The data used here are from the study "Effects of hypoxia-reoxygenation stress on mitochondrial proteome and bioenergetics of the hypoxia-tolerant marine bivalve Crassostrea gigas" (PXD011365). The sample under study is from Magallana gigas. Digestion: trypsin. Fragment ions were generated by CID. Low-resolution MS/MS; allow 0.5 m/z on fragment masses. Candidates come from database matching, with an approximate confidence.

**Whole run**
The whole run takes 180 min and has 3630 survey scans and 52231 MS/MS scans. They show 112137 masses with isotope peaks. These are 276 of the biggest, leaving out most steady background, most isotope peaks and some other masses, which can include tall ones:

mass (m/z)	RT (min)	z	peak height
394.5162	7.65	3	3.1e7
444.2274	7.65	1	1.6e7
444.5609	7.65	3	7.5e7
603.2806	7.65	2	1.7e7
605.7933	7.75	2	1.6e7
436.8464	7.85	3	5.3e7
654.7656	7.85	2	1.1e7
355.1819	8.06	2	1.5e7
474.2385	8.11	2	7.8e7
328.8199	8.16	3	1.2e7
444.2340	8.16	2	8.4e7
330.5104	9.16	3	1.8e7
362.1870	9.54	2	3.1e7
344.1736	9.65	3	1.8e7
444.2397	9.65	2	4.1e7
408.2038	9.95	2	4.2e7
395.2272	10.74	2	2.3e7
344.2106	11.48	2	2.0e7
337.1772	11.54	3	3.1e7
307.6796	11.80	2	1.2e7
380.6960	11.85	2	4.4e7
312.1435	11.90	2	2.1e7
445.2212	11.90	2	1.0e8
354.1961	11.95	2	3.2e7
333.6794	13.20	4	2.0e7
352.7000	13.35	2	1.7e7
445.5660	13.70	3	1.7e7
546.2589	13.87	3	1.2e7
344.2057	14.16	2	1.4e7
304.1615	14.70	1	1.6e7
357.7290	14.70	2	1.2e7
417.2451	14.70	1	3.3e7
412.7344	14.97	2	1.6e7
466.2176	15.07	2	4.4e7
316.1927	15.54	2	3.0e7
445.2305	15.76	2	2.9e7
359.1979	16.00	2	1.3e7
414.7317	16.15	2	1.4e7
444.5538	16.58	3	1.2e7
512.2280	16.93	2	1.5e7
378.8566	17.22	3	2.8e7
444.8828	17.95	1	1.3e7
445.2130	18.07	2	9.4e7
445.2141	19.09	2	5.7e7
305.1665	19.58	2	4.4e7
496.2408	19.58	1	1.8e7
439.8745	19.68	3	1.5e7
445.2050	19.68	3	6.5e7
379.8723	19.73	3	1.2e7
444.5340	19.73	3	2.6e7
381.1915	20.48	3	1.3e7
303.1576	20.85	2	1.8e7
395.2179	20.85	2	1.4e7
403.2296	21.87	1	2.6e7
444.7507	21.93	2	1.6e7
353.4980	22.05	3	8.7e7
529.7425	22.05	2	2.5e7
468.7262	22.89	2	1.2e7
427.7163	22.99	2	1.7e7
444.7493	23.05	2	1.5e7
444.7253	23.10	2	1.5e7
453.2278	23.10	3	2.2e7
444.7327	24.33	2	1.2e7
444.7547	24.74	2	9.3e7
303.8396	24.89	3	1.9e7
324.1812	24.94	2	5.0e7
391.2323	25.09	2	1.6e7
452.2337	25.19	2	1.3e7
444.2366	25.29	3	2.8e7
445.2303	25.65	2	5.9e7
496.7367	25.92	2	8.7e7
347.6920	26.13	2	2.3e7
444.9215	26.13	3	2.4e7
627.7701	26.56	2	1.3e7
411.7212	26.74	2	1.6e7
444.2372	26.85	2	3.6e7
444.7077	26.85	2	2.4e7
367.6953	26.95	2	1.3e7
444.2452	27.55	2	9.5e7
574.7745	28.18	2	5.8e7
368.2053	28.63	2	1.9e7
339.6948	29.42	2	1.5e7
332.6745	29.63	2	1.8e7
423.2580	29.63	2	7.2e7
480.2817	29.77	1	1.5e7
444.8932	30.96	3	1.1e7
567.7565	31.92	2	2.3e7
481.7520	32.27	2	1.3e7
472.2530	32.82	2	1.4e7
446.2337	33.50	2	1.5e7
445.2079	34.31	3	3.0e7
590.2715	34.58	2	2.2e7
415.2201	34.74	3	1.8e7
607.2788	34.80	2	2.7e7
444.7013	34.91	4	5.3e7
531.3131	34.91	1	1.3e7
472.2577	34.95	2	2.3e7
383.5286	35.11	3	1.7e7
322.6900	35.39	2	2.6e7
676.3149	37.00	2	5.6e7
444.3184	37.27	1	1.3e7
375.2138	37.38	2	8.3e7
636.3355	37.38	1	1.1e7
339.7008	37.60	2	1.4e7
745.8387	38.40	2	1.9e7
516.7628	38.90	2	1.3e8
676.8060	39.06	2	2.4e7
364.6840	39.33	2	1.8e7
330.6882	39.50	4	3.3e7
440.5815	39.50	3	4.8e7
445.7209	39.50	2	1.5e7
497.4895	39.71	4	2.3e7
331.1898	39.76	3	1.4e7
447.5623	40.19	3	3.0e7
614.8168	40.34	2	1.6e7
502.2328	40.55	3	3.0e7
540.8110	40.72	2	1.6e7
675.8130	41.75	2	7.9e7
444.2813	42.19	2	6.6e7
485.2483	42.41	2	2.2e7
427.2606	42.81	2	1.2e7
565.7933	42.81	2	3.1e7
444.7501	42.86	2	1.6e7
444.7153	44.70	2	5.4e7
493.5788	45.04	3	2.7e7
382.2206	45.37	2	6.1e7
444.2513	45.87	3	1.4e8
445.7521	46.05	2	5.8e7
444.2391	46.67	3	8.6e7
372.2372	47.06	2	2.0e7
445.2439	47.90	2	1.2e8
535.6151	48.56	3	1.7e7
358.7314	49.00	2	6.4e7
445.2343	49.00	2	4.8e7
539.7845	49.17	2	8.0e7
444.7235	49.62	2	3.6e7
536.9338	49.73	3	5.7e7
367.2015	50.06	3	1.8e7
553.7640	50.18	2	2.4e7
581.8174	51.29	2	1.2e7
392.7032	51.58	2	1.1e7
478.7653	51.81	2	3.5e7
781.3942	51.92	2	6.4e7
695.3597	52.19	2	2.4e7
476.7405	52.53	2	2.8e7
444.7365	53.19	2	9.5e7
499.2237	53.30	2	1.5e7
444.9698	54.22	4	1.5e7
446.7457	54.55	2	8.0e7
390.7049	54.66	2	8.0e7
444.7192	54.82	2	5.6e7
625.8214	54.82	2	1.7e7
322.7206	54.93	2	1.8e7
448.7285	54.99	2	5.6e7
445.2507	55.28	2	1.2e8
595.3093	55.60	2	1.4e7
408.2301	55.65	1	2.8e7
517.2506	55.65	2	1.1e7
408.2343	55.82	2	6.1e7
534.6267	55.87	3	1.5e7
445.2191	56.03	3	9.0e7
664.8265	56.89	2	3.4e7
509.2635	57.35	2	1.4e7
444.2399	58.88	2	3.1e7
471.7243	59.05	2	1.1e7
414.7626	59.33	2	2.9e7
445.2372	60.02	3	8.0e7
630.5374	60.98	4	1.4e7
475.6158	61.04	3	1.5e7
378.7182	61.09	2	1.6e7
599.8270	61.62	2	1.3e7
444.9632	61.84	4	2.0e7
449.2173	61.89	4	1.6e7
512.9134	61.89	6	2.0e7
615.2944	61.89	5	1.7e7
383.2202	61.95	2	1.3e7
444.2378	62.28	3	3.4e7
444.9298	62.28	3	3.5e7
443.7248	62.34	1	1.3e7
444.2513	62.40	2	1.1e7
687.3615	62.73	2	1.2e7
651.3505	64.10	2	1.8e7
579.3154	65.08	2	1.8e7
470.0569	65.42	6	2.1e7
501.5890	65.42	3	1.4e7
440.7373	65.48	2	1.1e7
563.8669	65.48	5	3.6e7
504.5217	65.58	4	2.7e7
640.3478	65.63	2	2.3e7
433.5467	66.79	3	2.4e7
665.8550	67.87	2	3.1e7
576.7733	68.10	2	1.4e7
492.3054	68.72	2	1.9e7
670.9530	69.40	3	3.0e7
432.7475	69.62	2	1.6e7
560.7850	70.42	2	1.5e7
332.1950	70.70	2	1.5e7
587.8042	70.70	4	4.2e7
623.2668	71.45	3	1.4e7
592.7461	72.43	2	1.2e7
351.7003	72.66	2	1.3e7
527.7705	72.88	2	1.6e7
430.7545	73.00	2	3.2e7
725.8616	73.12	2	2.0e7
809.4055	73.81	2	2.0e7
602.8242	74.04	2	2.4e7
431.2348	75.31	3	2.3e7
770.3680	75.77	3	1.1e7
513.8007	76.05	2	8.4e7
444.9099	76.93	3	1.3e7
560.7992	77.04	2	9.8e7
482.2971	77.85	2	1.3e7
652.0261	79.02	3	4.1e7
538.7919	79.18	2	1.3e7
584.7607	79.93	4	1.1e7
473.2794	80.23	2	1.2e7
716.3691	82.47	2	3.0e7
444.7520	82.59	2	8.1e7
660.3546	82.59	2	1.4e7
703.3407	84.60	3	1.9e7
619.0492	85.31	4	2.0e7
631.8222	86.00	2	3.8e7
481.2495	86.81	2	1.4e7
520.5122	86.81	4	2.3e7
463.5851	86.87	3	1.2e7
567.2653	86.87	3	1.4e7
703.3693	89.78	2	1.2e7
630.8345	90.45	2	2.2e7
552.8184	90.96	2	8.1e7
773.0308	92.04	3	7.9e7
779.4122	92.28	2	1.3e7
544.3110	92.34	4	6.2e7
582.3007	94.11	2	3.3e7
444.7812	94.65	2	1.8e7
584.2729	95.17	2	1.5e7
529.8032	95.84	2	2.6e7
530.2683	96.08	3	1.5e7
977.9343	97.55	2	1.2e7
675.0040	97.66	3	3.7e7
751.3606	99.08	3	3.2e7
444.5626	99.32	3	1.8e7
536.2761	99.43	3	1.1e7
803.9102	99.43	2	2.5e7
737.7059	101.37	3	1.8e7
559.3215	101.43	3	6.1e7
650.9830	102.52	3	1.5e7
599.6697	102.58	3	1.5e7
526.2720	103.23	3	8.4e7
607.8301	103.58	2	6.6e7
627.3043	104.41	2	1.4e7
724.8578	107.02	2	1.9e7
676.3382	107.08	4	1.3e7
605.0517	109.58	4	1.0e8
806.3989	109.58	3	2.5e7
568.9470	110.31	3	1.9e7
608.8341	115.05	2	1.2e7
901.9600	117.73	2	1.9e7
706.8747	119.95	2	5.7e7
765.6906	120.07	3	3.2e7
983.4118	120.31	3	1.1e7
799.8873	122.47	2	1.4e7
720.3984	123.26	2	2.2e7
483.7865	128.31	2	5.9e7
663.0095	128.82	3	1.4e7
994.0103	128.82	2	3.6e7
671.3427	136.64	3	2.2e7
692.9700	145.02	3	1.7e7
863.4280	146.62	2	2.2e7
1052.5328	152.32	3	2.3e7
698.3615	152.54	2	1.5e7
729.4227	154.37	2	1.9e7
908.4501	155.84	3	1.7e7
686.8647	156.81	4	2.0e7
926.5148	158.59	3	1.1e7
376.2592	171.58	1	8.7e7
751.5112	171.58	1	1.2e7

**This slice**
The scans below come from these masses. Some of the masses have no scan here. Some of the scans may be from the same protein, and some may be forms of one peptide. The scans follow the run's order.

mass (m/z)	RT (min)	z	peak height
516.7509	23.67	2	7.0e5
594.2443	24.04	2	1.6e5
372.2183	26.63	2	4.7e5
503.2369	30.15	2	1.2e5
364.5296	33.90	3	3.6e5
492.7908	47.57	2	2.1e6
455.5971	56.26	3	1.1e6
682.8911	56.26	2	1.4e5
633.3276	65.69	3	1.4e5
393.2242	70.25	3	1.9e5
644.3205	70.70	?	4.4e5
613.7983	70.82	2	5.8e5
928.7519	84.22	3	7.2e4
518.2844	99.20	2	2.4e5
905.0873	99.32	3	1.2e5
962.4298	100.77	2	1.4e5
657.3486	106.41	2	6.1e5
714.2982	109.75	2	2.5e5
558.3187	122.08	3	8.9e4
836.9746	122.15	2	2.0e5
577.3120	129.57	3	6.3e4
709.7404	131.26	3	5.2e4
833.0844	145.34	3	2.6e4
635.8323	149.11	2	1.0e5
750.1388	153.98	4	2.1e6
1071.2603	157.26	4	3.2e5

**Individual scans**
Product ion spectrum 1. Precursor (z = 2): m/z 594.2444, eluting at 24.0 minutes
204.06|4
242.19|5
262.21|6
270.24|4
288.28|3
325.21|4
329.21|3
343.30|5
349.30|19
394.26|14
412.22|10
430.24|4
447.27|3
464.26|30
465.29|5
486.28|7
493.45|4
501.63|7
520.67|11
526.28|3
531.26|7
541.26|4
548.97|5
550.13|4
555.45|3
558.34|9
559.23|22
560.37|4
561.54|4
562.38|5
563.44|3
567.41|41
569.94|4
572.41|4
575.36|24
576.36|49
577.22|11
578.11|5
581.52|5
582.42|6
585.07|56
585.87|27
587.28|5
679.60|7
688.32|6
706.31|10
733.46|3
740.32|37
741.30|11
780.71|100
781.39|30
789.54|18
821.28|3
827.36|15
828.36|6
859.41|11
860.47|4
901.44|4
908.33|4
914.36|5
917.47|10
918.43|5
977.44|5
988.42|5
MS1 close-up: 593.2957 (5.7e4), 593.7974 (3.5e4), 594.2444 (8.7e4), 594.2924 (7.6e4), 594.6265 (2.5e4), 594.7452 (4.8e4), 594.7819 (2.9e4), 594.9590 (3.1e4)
Match: EGSSSFEDSSR (prob. 0.99)
Assignments:
- 262.21: y(2)+
- 349.30: y(3)+
- 430.24: b(5)-H2O+
- 447.27: y(4)-NH3+
- 464.26: y(4)+
- 465.29: y(4)+ 13C
- 575.36: y(5)-H2O+
- 585.07: prec-H2O++
- 706.31: b(7)-H2O+
- 740.32: y(6)+
- 741.30: y(6)+ 13C
- 821.28: b(8)-H2O+
- 827.36: y(7)+
- 828.36: y(7)+ 13C
- 908.33: b(9)-H2O+
- 914.36: y(8)+

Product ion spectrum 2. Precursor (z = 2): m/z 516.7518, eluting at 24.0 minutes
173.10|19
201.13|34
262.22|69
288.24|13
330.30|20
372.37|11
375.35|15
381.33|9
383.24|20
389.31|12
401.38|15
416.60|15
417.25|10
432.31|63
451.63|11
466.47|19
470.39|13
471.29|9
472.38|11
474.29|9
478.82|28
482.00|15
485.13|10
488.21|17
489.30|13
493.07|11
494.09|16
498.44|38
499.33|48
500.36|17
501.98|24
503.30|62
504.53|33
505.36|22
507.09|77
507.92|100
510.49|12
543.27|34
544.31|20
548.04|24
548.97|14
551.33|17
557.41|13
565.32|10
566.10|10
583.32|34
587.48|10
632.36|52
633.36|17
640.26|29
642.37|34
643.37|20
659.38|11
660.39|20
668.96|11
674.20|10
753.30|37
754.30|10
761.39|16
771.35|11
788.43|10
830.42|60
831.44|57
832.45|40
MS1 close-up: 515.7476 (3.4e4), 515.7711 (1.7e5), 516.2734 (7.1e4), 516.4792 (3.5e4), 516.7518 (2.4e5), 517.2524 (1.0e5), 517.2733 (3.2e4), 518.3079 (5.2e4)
Match: EAAEEAGISR (prob. 0.99)
Assignments:
- 173.10: a(2)+
- 201.13: b(2)+
- 262.22: y(2)+
- 375.35: y(3)+
- 381.33: y(7)++
- 383.24: b(4)-H2O+
- 432.31: y(4)+
- 503.30: y(5)+
- 507.92: prec-H2O++
- 632.36: y(6)+
- 633.36: y(6)+ 13C
- 640.26: b(7)-H2O+
- 761.39: y(7)+
- 771.35: b(8)+
- 832.45: y(8)+

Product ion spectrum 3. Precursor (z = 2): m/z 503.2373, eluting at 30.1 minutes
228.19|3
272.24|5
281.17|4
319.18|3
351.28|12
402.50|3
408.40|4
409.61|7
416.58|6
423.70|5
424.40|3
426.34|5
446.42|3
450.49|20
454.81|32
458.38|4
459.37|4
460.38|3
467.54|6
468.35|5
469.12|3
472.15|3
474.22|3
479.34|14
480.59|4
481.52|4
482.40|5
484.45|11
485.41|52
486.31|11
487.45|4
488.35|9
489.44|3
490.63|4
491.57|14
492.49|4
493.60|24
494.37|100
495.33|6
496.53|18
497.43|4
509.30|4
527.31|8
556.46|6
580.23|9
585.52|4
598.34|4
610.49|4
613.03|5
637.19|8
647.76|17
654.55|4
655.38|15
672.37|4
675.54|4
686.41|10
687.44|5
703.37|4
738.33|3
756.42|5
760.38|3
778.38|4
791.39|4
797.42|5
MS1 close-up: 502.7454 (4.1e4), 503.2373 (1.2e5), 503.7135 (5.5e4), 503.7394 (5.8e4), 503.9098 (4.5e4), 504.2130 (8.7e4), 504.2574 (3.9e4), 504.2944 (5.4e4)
Match: LNPTTQTGC(+71.04) (prob. 0.70); something unlisted (prob. 0.30)
Assignments:
- 228.19: b(2)+
- 351.28: y(3)+
- 426.34: b(4)+
- 479.34: y(4)+
- 494.37: prec-H2O++
- 509.30: b(5)-H2O+
- 527.31: b(5)+
- 580.23: y(5)+
- 655.38: b(6)+
- 738.33: b(7)-H2O+
- 756.42: b(7)+
- 760.38: y(7)-H2O+
- 778.38: y(7)+

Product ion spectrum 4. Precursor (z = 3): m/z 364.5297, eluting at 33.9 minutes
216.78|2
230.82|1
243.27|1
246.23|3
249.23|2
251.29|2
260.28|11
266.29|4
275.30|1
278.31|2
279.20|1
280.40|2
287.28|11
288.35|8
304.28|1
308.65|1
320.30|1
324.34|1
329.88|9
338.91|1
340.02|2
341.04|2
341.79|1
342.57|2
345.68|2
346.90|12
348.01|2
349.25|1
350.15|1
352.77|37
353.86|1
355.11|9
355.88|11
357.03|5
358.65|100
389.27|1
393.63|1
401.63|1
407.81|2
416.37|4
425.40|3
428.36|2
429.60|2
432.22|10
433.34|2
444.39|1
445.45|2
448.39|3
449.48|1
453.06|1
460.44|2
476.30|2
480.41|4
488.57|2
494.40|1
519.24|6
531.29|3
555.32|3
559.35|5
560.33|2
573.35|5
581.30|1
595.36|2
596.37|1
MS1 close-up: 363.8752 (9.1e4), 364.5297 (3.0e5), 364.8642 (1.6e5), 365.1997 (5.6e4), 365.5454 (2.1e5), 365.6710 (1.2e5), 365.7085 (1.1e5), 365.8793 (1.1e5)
Match: not identified

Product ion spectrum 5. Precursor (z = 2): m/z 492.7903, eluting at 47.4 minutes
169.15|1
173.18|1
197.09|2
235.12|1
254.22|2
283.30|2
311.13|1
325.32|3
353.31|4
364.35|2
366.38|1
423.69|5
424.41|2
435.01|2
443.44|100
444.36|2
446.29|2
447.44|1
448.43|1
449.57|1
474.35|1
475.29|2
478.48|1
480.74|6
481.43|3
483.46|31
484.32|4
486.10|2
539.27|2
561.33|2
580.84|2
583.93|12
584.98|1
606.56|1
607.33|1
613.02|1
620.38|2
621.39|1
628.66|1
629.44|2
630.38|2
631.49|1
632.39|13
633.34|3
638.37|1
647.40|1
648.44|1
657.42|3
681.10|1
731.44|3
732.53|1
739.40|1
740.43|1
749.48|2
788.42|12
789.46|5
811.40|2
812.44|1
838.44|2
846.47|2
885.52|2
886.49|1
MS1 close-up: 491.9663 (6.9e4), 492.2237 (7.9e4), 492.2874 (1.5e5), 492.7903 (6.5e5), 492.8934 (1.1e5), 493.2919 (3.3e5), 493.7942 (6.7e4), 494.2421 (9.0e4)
Match: VPGVADTVVK (prob. 0.98)
Assignments:
- 197.09: b(2)+
- 325.32: a(4)+
- 353.31: b(4)+
- 424.41: b(5)+
- 443.44: y(9)++
- 446.29: y(4)+
- 483.46: prec-H2O++
- 632.39: y(6)+
- 633.34: y(6)+ 13C
- 731.44: y(7)+
- 732.53: y(7)+ 13C
- 788.42: y(8)+
- 789.46: y(8)+ 13C
- 885.52: y(9)+
- 886.49: y(9)+ 13C

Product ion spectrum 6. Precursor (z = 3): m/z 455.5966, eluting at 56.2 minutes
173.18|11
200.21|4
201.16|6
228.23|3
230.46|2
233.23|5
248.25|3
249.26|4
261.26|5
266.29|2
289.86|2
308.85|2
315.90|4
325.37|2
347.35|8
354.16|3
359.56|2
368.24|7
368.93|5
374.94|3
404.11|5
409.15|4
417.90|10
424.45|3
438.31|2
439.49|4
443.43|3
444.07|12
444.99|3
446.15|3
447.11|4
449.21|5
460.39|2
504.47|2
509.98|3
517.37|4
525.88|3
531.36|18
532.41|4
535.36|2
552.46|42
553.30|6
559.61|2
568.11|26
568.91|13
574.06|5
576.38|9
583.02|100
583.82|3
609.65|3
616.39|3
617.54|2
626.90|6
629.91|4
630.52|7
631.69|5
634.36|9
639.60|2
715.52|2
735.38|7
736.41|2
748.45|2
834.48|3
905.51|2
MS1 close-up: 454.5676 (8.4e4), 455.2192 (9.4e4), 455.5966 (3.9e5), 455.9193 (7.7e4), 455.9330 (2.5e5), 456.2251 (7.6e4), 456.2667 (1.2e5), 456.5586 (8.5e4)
Match: SLNKYEVAIVTK (prob. 0.99)
Assignments:
- 173.18: a(2)+
- 201.16: b(2)+
- 248.25: y(2)+
- 315.90: y(6)++
- 347.35: y(3)+
- 368.24: b(6)++
- 417.90: b(7)++
- 460.39: y(4)+
- 509.98: b(9)++
- 525.88: y(9)++
- 531.36: y(5)+
- 532.41: y(5)+ 13C
- 583.02: y(10)++
- 735.38: b(6)+
- 736.41: b(6)+ 13C
- 834.48: b(7)+
- 905.51: b(8)+

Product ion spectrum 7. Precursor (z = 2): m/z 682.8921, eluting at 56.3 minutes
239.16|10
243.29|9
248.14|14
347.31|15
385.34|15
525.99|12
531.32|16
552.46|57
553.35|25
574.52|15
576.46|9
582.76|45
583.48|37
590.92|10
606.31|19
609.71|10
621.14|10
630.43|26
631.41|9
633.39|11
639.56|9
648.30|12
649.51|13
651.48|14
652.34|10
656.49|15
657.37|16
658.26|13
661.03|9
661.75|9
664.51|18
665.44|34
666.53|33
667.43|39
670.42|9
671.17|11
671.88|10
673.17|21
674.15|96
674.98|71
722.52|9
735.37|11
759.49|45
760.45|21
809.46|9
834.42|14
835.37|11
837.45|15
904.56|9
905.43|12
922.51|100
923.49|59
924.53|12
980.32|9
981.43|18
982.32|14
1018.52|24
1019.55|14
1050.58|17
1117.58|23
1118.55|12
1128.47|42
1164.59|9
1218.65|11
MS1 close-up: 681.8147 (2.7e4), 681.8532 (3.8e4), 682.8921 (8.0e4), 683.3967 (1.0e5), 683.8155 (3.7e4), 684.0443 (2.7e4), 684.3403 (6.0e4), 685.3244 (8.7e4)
Same neutral mass as scan 6, at another charge and at about the same time. The peaks in common include scan 6's b(6)+, b(7)+, b(8)+, y(2)+, y(3)+, y(5)+, y(9)++ and y(10)++.
Match: SLNKYEVAIVTK (prob. 0.99)
Assignments:
- 248.14: y(2)+
- 347.31: y(3)+
- 525.99: y(9)++
- 531.32: y(5)+
- 582.76: y(10)++
- 606.31: b(5)+
- 630.43: y(6)+
- 631.41: y(6)+ 13C
- 639.56: y(11)++
- 674.15: prec-H2O++
- 735.37: b(6)+
- 759.49: y(7)+
- 760.45: y(7)+ 13C
- 834.42: b(7)+
- 905.43: b(8)+
- 922.51: y(8)+
- 923.49: y(8)+ 13C
- 1018.52: b(9)+
- 1019.55: b(9)+ 13C
- 1050.58: y(9)+
- 1117.58: b(10)+
- 1118.55: b(10)+ 13C
- 1164.59: y(10)+
- 1218.65: b(11)+

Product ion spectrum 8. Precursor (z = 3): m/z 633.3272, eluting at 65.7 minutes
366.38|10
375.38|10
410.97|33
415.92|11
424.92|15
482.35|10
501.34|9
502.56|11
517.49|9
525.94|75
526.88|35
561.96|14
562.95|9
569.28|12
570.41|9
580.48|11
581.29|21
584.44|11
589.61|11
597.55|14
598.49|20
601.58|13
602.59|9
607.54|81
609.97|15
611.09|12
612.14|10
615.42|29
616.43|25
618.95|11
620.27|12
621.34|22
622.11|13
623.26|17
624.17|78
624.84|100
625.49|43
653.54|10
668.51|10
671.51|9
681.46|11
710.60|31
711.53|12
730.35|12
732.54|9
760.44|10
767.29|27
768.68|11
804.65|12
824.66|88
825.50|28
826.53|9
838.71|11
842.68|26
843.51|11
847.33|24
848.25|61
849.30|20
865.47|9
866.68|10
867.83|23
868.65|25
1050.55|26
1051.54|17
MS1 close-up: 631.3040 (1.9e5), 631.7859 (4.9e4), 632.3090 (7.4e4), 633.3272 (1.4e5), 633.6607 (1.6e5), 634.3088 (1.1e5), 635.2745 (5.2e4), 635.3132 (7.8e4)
Match: YSDLNRVPEGSYTVVAK (prob. 0.99)
Assignments:
- 424.92: b(7)++
- 525.94: y(10)++
- 609.97: b(11)++
- 653.54: y(12)++
- 710.60: y(13)++
- 767.29: y(7)+
- 824.66: y(15)++
- 848.25: b(7)+
- 849.30: b(7)+ 13C
- 1050.55: y(10)+
- 1051.54: y(10)+ 13C

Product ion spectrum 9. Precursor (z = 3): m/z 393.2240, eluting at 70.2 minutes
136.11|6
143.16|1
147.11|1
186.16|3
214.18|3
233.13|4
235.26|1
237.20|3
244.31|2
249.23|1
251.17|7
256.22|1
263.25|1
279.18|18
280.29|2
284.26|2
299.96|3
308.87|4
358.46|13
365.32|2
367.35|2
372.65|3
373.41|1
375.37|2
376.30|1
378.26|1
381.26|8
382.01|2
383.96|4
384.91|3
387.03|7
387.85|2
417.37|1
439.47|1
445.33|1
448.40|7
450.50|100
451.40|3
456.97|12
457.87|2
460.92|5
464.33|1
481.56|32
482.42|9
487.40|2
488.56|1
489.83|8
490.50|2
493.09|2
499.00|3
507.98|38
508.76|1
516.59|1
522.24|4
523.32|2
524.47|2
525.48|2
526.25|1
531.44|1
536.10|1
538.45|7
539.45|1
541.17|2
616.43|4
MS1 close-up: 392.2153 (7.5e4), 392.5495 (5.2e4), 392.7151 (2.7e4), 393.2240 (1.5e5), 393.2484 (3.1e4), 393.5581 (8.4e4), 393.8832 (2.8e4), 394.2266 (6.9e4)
Match: YDLAVEALKR (prob. 0.95)
Assignments:
- 251.17: a(2)+
- 279.18: b(2)+
- 308.87: y(5)++
- 358.46: y(6)++
- 450.50: y(8)++
- 487.40: y(4)+
- 507.98: y(9)++
- 616.43: y(5)+

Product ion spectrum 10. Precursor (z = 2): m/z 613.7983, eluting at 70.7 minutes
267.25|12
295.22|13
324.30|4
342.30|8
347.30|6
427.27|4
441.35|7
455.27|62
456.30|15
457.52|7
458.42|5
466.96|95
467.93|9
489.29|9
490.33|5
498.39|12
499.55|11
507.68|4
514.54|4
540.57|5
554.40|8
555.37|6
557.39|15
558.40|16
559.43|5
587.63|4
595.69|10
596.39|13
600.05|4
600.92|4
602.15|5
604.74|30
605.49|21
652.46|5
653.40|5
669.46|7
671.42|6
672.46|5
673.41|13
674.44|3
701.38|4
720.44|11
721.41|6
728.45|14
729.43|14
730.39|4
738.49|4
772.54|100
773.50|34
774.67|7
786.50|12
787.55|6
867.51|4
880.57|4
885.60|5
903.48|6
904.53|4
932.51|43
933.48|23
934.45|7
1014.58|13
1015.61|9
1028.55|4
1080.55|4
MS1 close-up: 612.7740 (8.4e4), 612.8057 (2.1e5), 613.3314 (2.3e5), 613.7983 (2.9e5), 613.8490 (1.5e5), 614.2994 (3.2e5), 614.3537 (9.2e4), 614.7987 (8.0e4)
Match: FFC(+57.02)PSVNVEK (prob. 0.95)
Assignments:
- 267.25: a(2)+
- 295.22: b(2)+
- 427.27: a(3)+
- 455.27: b(3)+
- 456.30: b(3)+ 13C
- 466.96: y(8)++
- 489.29: y(4)+
- 604.74: prec-H2O++
- 720.44: b(6)-H2O+
- 721.41: b(6)-H2O+ 13C
- 738.49: b(6)+
- 772.54: y(7)+
- 773.50: y(7)+ 13C
- 932.51: y(8)+
- 1080.55: b(9)+

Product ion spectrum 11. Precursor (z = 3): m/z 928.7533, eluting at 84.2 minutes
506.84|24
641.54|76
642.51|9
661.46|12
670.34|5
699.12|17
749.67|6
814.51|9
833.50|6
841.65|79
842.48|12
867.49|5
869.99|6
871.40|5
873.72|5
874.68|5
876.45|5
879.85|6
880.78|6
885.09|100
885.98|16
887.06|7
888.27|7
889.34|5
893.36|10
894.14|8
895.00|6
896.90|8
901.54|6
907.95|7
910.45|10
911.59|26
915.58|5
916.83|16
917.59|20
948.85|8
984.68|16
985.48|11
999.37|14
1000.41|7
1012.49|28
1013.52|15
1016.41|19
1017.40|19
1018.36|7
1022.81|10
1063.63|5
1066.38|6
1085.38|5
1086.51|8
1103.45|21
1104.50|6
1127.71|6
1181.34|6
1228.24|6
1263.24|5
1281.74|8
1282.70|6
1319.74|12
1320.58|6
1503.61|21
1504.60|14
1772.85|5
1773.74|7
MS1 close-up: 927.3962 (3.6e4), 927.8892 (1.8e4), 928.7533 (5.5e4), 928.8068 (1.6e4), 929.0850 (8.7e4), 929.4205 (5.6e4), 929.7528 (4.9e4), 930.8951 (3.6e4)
Match: FYNNDSFQSPSTDPGDPQQQEAALK (prob. 0.90)
Assignments:
- 506.84: y(9)++
- 641.54: y(12)++
- 699.12: y(13)++
- 749.67: y(14)++
- 841.65: y(16)++
- 871.40: b(7)-NH3+
- 885.09: y(17)++
- 915.58: y(8)+
- 948.85: y(18)++
- 999.37: b(18)++ or b(8)-NH3+
- 1012.49: y(9)+
- 1013.52: y(9)+ 13C
- 1016.41: b(8)+
- 1022.81: y(19)++
- 1063.63: b(19)++
- 1085.38: b(9)-H2O+
- 1086.51: b(9)-NH3+
- 1103.45: b(9)+
- 1104.50: b(9)+ 13C
- 1263.24: b(23)++
- 1281.74: y(12)+
- 1282.70: y(12)+ 13C
- 1503.61: b(13)+
- 1504.60: b(13)+ 13C
- 1772.85: b(16)+

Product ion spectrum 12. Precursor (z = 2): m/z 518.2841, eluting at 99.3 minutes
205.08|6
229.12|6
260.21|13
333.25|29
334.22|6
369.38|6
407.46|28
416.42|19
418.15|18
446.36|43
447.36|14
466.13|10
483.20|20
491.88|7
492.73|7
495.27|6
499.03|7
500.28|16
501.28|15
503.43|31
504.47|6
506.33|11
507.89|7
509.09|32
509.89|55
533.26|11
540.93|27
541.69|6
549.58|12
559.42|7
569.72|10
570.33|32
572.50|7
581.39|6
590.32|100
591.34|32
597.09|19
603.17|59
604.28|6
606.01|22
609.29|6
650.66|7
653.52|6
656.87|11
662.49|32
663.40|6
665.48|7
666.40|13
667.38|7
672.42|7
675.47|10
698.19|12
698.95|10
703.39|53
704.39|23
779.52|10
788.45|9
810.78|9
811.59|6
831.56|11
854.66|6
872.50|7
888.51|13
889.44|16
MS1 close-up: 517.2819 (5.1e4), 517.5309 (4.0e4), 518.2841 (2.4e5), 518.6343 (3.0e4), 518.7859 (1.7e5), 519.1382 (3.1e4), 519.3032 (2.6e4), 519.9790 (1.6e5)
Match: FGQLGSWLK (prob. 0.99)
Assignments:
- 205.08: b(2)+
- 260.21: y(2)+
- 333.25: b(3)+
- 416.42: y(7)++
- 446.36: y(3)+
- 447.36: y(3)+ 13C
- 503.43: b(5)+
- 504.47: b(5)+ 13C
- 509.09: prec-H2O++
- 533.26: y(4)+
- 590.32: y(5)+
- 591.34: y(5)+ 13C
- 703.39: y(6)+
- 704.39: y(6)+ 13C
- 831.56: y(7)+
- 872.50: b(8)-NH3+
- 888.51: y(8)+
- 889.44: b(8)+

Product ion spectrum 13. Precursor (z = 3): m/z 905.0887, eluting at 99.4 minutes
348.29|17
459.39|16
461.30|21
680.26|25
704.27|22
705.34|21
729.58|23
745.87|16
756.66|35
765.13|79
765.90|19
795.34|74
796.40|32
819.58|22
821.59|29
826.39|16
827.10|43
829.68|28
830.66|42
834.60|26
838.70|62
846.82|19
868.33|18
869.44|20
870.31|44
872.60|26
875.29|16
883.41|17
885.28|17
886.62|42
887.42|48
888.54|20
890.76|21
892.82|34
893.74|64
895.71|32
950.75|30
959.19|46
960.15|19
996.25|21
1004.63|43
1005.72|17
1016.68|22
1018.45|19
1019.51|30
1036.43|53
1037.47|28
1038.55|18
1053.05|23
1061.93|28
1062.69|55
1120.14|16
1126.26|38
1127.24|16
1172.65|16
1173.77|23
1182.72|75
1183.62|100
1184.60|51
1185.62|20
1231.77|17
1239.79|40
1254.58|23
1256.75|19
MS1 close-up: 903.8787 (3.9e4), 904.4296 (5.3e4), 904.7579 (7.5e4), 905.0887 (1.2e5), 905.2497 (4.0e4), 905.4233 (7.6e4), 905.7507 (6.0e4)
Match: SFILKDPNEQGNNAFQIDDESDSK selected as M+2 (prob. 0.98)
Assignments:
- 348.29: b(3)+
- 461.30: b(4)+
- 680.26: y(6)+
- 704.27: b(6)+
- 729.58: b(13)++
- 765.13: b(14)++
- 795.34: y(7)+
- 796.40: y(7)+ 13C
- 829.68: b(15)-H2O++
- 834.60: y(15)++
- 838.70: b(15)++
- 959.19: b(17)++
- 1004.63: y(18)++
- 1016.68: b(18)++
- 1018.45: y(9)-H2O+
- 1019.51: y(9)-NH3+
- 1036.43: y(9)+
- 1037.47: y(9)+ 13C
- 1061.93: y(19)++
- 1126.26: y(20)++
- 1172.65: b(10)+
- 1182.72: y(21)++
- 1183.62: y(10)+
- 1184.60: y(10)+ 13C
- 1239.79: b(22)++
- 1254.58: y(11)+

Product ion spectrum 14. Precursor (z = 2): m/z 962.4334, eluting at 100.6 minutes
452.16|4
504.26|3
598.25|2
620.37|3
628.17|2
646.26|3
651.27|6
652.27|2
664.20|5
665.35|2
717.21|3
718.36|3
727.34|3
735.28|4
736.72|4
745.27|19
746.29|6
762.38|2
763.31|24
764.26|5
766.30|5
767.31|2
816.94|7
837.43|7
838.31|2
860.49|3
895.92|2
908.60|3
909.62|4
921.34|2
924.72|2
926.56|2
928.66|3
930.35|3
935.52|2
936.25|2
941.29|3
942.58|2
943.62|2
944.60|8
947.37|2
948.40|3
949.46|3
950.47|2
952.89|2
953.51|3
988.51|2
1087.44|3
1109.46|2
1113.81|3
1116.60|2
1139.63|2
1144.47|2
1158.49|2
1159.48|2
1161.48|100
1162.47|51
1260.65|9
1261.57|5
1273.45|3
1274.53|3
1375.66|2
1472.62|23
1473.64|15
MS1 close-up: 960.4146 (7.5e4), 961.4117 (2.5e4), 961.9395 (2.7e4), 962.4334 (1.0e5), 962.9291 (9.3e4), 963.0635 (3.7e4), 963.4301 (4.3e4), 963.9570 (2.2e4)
Match: FGSC(+57.02)PDVPVQADFDVDR (prob. 0.99)
Assignments:
- 452.16: b(4)+
- 504.26: y(4)+
- 646.26: b(6)-H2O+
- 651.27: y(5)+
- 652.27: y(5)+ 13C
- 664.20: b(6)+
- 665.35: b(6)+ 13C
- 735.28: a(7)+
- 745.27: b(7)-H2O+
- 763.31: b(7)+
- 764.26: b(7)+ 13C
- 766.30: y(6)+
- 767.31: y(6)+ 13C
- 816.94: y(14)++
- 837.43: y(7)+
- 838.31: y(7)+ 13C
- 947.37: y(8)-H2O+
- 948.40: y(8)-NH3+
- 953.51: prec-H2O++
- 1087.44: b(10)+
- 1144.47: y(10)-NH3+
- 1158.49: b(11)+
- 1161.48: y(10)+
- 1162.47: y(10)+ 13C
- 1260.65: y(11)+
- 1261.57: y(11)+ 13C
- 1273.45: b(12)+
- 1274.53: b(12)+ 13C
- 1375.66: y(12)+
- 1472.62: y(13)+
- 1473.64: y(13)+ 13C

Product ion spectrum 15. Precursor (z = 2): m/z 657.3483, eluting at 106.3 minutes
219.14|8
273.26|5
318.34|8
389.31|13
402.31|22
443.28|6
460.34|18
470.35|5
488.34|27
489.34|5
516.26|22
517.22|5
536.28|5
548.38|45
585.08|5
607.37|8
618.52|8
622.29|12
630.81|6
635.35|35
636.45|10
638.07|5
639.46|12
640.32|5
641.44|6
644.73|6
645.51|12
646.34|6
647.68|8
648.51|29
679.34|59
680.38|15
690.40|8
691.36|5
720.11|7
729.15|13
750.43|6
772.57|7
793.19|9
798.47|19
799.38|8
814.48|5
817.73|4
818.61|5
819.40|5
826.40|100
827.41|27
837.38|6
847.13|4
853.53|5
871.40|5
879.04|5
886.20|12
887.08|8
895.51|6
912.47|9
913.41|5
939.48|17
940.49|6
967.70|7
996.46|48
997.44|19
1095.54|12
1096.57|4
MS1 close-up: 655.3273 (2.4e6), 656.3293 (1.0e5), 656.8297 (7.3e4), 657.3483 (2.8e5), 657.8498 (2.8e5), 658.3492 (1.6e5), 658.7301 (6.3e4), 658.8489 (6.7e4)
Match: FAVGLFYNPGTK (prob. 0.99)
Assignments:
- 219.14: b(2)+
- 402.31: y(4)+
- 460.34: a(5)+
- 488.34: b(5)+
- 489.34: b(5)+ 13C
- 516.26: y(5)+
- 517.22: y(5)+ 13C
- 548.38: y(10)++
- 607.37: a(6)+
- 635.35: b(6)+
- 636.45: b(6)+ 13C
- 648.51: prec-H2O++
- 679.34: y(6)+
- 680.38: y(6)+ 13C
- 798.47: b(7)+
- 799.38: b(7)+ 13C
- 826.40: y(7)+
- 827.41: y(7)+ 13C
- 895.51: b(8)-NH3+
- 912.47: b(8)+
- 913.41: b(8)+ 13C
- 939.48: y(8)+
- 940.49: y(8)+ 13C
- 996.46: y(9)+
- 997.44: y(9)+ 13C
- 1095.54: y(10)+
- 1096.57: y(10)+ 13C

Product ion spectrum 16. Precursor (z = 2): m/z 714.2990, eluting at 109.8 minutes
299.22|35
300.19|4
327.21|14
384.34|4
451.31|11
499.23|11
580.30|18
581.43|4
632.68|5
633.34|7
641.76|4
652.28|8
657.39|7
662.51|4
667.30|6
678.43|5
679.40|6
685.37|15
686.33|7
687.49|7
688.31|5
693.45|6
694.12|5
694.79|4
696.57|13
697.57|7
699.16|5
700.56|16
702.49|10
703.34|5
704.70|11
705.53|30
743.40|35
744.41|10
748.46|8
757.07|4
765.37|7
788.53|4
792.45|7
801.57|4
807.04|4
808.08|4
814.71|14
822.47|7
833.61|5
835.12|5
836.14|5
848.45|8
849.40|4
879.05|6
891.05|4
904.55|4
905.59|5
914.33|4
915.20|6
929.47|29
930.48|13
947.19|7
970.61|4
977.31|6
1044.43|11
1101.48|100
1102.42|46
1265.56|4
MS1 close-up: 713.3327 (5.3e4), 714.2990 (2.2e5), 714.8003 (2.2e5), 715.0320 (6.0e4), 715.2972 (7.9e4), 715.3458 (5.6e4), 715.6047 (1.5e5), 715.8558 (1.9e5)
Match: YYGDWYEFER (prob. 0.99)
Assignments:
- 299.22: a(2)+
- 327.21: b(2)+
- 384.34: b(3)+
- 451.31: y(3)+
- 499.23: b(4)+
- 580.30: y(4)+
- 581.43: y(4)+ 13C
- 667.30: b(5)-H2O+
- 685.37: b(5)+
- 686.33: b(5)+ 13C
- 705.53: prec-H2O++
- 743.40: y(5)+
- 744.41: y(5)+ 13C
- 848.45: b(6)+
- 849.40: b(6)+ 13C
- 929.47: y(6)+
- 930.48: y(6)+ 13C
- 977.31: b(7)+
- 1044.43: y(7)+
- 1101.48: y(8)+
- 1102.42: y(8)+ 13C

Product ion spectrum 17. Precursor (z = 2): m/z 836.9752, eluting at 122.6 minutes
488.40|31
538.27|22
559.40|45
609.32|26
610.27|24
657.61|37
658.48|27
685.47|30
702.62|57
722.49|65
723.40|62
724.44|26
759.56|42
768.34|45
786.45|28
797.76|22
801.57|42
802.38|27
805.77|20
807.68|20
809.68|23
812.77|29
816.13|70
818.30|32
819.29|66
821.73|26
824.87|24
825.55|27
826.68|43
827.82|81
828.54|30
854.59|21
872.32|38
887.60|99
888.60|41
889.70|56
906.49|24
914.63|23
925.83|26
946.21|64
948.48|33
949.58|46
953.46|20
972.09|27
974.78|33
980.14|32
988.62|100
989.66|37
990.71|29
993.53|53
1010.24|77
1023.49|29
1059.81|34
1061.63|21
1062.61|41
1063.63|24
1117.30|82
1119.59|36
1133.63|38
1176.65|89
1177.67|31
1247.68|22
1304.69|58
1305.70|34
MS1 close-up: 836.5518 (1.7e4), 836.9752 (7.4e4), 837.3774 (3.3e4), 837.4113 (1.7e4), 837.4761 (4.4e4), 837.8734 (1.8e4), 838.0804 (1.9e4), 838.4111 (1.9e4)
Match: VGIVGAGMTGATVASLLR (prob. 0.99)
Assignments:
- 488.40: y(4)+
- 559.40: y(5)+
- 658.48: y(6)+
- 685.47: b(8)+
- 702.62: y(15)++
- 759.56: y(7)+
- 786.45: b(9)+
- 825.55: b(10)-H2O+
- 827.82: prec-H2O++
- 887.60: y(9)+
- 888.60: y(9)+ 13C
- 914.63: b(11)+
- 988.62: y(10)+
- 989.66: y(10)+ 13C
- 1119.59: y(11)+
- 1176.65: y(12)+
- 1177.67: y(12)+ 13C
- 1247.68: y(13)+
- 1304.69: y(14)+
- 1305.70: y(14)+ 13C

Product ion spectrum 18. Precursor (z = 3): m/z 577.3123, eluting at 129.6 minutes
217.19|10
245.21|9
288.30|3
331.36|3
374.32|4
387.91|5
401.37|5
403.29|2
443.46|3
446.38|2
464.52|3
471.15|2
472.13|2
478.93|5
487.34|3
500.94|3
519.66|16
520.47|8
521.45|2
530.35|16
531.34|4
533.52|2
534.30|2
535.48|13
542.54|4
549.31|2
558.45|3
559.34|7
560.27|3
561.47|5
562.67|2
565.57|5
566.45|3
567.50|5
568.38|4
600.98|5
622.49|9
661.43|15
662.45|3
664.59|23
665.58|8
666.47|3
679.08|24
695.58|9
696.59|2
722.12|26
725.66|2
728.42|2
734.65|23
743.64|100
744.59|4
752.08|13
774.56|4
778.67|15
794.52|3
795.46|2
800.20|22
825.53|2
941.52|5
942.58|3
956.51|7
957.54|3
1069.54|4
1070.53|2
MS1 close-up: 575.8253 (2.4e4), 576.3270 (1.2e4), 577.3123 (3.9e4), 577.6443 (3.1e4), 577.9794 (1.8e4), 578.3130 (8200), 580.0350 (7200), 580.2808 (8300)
Match: MLEIKDPELMELLR (prob. 0.99)
Assignments:
- 217.19: a(2)+
- 245.21: b(2)+
- 288.30: y(2)+
- 374.32: b(3)+
- 401.37: y(3)+
- 478.93: b(8)++
- 487.34: b(4)+
- 500.94: y(8)++
- 530.35: y(4)+
- 531.34: y(4)+ 13C
- 535.48: b(9)++
- 558.45: y(9)++
- 600.98: b(10)++
- 622.49: y(10)++
- 661.43: y(5)+
- 662.45: y(5)+ 13C
- 679.08: y(11)++
- 722.12: b(12)++
- 734.65: y(12)-H2O++
- 743.64: y(12)++
- 774.56: y(6)+
- 778.67: b(13)++
- 800.20: y(13)++
- 956.51: b(8)+
- 957.54: b(8)+ 13C
- 1069.54: b(9)+
- 1070.53: b(9)+ 13C

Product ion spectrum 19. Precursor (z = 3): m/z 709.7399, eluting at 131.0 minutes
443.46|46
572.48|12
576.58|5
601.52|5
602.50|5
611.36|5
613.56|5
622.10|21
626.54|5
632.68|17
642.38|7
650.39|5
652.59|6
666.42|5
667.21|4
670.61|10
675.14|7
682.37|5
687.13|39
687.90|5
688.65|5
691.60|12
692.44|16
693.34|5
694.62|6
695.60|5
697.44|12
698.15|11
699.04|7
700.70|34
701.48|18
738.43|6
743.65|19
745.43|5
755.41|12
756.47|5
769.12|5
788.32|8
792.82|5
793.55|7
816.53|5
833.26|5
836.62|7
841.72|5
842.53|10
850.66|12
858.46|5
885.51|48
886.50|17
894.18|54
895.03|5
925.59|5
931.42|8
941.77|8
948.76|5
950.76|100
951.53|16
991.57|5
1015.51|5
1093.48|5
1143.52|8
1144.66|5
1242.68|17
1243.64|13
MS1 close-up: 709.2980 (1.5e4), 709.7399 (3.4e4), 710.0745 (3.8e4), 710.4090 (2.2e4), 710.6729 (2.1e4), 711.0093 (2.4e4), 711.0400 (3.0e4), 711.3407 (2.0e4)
Match: (+57.02)-GLLSDVLPYKVPGVADTVVK (prob. 0.60); something unlisted (prob. 0.40)
Assignments:
- 443.46: y(9)++
- 572.48: b(10)++
- 622.10: b(11)++
- 642.38: b(6)+
- 670.61: b(12)++
- 687.13: y(13)++
- 743.65: y(14)++
- 755.41: b(7)+
- 756.47: b(7)+ 13C
- 850.66: y(16)++
- 885.51: y(9)+
- 886.50: y(9)+ 13C
- 894.18: y(17)++
- 950.76: y(18)++
- 1015.51: b(9)+
- 1143.52: b(10)+
- 1144.66: b(10)+ 13C
- 1242.68: b(11)+
- 1243.64: b(11)+ 13C

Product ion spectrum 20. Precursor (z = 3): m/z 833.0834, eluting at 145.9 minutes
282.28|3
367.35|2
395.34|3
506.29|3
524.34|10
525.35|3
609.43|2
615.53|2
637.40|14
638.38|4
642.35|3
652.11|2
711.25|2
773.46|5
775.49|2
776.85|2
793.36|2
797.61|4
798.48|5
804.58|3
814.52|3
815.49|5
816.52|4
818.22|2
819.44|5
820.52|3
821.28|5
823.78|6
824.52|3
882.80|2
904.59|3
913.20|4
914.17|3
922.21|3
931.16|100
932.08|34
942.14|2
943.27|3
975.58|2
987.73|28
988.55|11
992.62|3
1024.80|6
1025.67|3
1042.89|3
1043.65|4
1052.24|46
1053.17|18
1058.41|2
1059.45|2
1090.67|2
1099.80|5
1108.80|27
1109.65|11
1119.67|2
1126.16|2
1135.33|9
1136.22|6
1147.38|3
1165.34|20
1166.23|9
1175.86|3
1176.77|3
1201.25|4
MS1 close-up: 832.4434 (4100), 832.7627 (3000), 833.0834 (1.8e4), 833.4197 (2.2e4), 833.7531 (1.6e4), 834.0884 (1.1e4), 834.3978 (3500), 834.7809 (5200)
Match: PALLEIPAVAEFSTGEVMGHSADR (prob. 0.99)
Assignments:
- 282.28: b(3)+
- 395.34: b(4)+
- 506.29: b(5)-H2O+
- 524.34: b(5)+
- 525.35: b(5)+ 13C
- 637.40: b(6)+
- 638.38: b(6)+ 13C
- 642.35: y(6)+
- 773.46: y(7)+
- 797.61: y(15)++
- 904.59: b(9)+
- 931.16: y(18)++
- 975.58: b(10)+
- 987.73: y(19)++
- 1052.24: y(20)++
- 1058.41: y(10)+
- 1108.80: y(21)++
- 1165.34: y(22)++

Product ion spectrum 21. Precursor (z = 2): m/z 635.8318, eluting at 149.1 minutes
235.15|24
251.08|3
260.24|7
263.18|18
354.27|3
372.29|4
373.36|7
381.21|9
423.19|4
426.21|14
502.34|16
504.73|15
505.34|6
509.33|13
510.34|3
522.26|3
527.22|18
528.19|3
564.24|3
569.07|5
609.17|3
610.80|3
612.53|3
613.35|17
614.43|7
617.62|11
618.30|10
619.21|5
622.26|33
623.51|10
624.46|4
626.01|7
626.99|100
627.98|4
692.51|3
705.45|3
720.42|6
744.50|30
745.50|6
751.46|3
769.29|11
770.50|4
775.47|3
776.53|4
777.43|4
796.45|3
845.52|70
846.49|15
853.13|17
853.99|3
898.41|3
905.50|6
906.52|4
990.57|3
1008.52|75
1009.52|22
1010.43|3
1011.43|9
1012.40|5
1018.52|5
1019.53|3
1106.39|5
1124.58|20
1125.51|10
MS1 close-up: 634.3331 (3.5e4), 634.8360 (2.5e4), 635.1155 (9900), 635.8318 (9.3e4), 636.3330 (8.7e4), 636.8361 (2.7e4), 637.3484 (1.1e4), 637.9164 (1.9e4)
Match: DFYTIEELLK (prob. 0.99)
Assignments:
- 235.15: a(2)+
- 260.24: y(2)+
- 263.18: b(2)+
- 373.36: y(3)+
- 426.21: b(3)+
- 502.34: y(4)+
- 504.73: y(8)++
- 509.33: b(4)-H2O+
- 510.34: b(4)-H2O+ 13C
- 527.22: b(4)+
- 528.19: b(4)+ 13C
- 613.35: y(5)-H2O+
- 622.26: b(5)-H2O+
- 626.99: prec-H2O++
- 744.50: y(6)+
- 745.50: y(6)+ 13C
- 751.46: b(6)-H2O+
- 769.29: b(6)+
- 845.52: y(7)+
- 846.49: y(7)+ 13C
- 898.41: b(7)+
- 990.57: y(8)-H2O+
- 1008.52: y(8)+
- 1009.52: y(8)+ 13C
- 1011.43: b(8)+
- 1012.40: b(8)+ 13C
- 1124.58: b(9)+
- 1125.51: b(9)+ 13C

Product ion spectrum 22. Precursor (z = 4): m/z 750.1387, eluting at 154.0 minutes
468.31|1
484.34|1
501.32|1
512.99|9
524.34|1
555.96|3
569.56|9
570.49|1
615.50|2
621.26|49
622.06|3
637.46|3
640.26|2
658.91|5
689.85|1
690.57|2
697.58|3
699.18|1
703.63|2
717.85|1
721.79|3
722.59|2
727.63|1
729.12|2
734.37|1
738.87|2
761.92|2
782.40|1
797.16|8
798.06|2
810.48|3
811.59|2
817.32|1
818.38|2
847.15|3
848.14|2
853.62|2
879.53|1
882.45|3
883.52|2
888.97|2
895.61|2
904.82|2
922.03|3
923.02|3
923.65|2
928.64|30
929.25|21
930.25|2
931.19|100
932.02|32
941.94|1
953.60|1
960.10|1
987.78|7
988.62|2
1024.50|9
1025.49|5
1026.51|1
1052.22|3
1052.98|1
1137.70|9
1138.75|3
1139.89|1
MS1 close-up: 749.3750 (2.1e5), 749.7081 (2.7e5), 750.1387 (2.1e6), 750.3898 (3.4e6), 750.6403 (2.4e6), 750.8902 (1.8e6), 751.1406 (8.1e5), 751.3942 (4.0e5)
Against scan 20, this peptide measures about 500.30 Da heavier. Shared peaks include that scan's y(15)++, y(18)++ and y(20)++. Shifted by that mass: scan 20's b(5)+ to 1024.50 (b(10)+ here), b(6)+ to 1137.70 (b(11)+ here).
Match: TLASKPALLEIPAVAEFSTGEVMGHSADR (prob. 0.99)
Assignments:
- 512.99: b(10)++
- 569.56: b(11)++
- 621.26: y(18)+++
- 797.16: y(15)++
- 847.15: y(16)++
- 882.45: y(17)++
- 928.64: y(27)+++
- 931.19: y(18)++
- 1024.50: b(10)+
- 1025.49: b(10)+ 13C
- 1052.22: y(20)++
- 1137.70: b(11)+
- 1138.75: b(11)+ 13C

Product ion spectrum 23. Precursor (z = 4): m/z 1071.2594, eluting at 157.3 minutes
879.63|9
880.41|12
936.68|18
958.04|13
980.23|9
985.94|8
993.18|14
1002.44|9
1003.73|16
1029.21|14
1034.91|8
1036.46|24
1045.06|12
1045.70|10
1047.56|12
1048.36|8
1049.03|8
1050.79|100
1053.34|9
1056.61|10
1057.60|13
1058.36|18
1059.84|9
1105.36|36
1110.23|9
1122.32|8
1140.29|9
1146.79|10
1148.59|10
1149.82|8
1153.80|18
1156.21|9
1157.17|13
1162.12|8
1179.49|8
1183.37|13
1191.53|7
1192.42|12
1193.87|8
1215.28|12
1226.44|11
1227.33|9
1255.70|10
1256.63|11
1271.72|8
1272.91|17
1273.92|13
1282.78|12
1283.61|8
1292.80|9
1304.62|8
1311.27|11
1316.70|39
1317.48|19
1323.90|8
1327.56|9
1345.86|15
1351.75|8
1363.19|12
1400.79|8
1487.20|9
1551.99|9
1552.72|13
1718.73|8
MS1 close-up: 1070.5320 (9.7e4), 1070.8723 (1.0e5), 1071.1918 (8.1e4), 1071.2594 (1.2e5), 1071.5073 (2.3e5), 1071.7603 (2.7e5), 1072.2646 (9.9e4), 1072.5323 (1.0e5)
Match: unknown

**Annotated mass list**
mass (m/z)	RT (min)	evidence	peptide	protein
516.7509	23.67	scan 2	EAAEEAGISR	Heat shock 70 kDa protein 12A (K1P486)
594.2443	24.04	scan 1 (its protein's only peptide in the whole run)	EGSSSFEDSSR	Proteasome activator complex subunit 4 (K1R5B4) (rests on one peptide)
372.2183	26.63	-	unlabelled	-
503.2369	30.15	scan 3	LNPTTQTGC(+71.04) (uncertain)	Apolipoprotein D (A0A8W8JWH3), if the peptide is right
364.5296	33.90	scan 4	unlabelled	-
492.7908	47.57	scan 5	VPGVADTVVK	acetyl-CoA C-acyltransferase (A0A8W8KQB7)
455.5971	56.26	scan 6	SLNKYEVAIVTK	Proteasome subunit beta type-4 (K1QBG8)
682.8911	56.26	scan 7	SLNKYEVAIVTK	Proteasome subunit beta type-4 (K1QBG8)
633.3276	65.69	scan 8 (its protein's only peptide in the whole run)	YSDLNRVPEGSYTVVAK	MD-2-related lipid-recognition domain-containing protein (A0A8W8MVA8) (rests on one peptide)
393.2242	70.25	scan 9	YDLAVEALKR	Gamma-soluble NSF attachment protein (A0A8W8JUG2)
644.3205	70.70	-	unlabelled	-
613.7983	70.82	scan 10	FFC(+57.02)PSVNVEK	Large ribosomal subunit protein uL15 (K1RB07)
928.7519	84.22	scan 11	FYNNDSFQSPSTDPGDPQQQEAALK	Sperm surface protein Sp17 (K1PZL4)
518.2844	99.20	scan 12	FGQLGSWLK	alpha-L-fucosidase (A0A8W8MD47)
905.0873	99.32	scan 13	SFILKDPNEQGNNAFQIDDESDSK selected as M+2	Uncharacterized protein (A0A8W8INV4)
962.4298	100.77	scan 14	FGSC(+57.02)PDVPVQADFDVDR	Apolipoprotein D (A0A8W8JWH3)
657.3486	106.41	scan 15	FAVGLFYNPGTK	Amine oxidase domain-containing protein (A0A8W8MJI3)
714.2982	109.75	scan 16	YYGDWYEFER	Apolipoprotein D (A0A8W8JWH3)
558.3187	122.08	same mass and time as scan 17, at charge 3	VGIVGAGMTGATVASLLR	Amine oxidase domain-containing protein (A0A8W8MJI3)
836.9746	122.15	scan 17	VGIVGAGMTGATVASLLR	Amine oxidase domain-containing protein (A0A8W8MJI3)
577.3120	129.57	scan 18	MLEIKDPELMELLR	Lon protease homolog, mitochondrial (K1REJ2)
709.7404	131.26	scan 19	(+57.02)-GLLSDVLPYKVPGVADTVVK (uncertain)	acetyl-CoA C-acyltransferase (A0A8W8KQB7), if the peptide is right
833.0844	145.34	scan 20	PALLEIPAVAEFSTGEVMGHSADR	acetyl-CoA C-acyltransferase (A0A8W8KQB7)
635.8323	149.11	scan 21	DFYTIEELLK	alpha-L-fucosidase (A0A8W8MD47)
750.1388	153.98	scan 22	TLASKPALLEIPAVAEFSTGEVMGHSADR	acetyl-CoA C-acyltransferase (A0A8W8KQB7)
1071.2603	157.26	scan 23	unlabelled	-

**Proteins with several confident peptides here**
- Scans 5, 20 and 22: 3 peptides of acetyl-CoA C-acyltransferase (A0A8W8KQB7, Magallana gigas). These scans cover residues 193-221 and 261-270 of its 468 residues. Scan 19 may belong here too.
- Scans 12 and 21: 2 peptides of alpha-L-fucosidase (A0A8W8MD47, Magallana gigas). These scans cover residues 305-314 and 346-354 of its 458 residues.
- Scans 14 and 16: 2 peptides of Apolipoprotein D (A0A8W8JWH3, Magallana gigas). These scans cover residues 25-51 of its 189 residues. Scan 3 may belong here too.
- Scans 15 and 17: 2 peptides of Amine oxidase domain-containing protein (A0A8W8MJI3, Magallana gigas). These scans cover residues 9-26 and 201-212 of its 355 residues.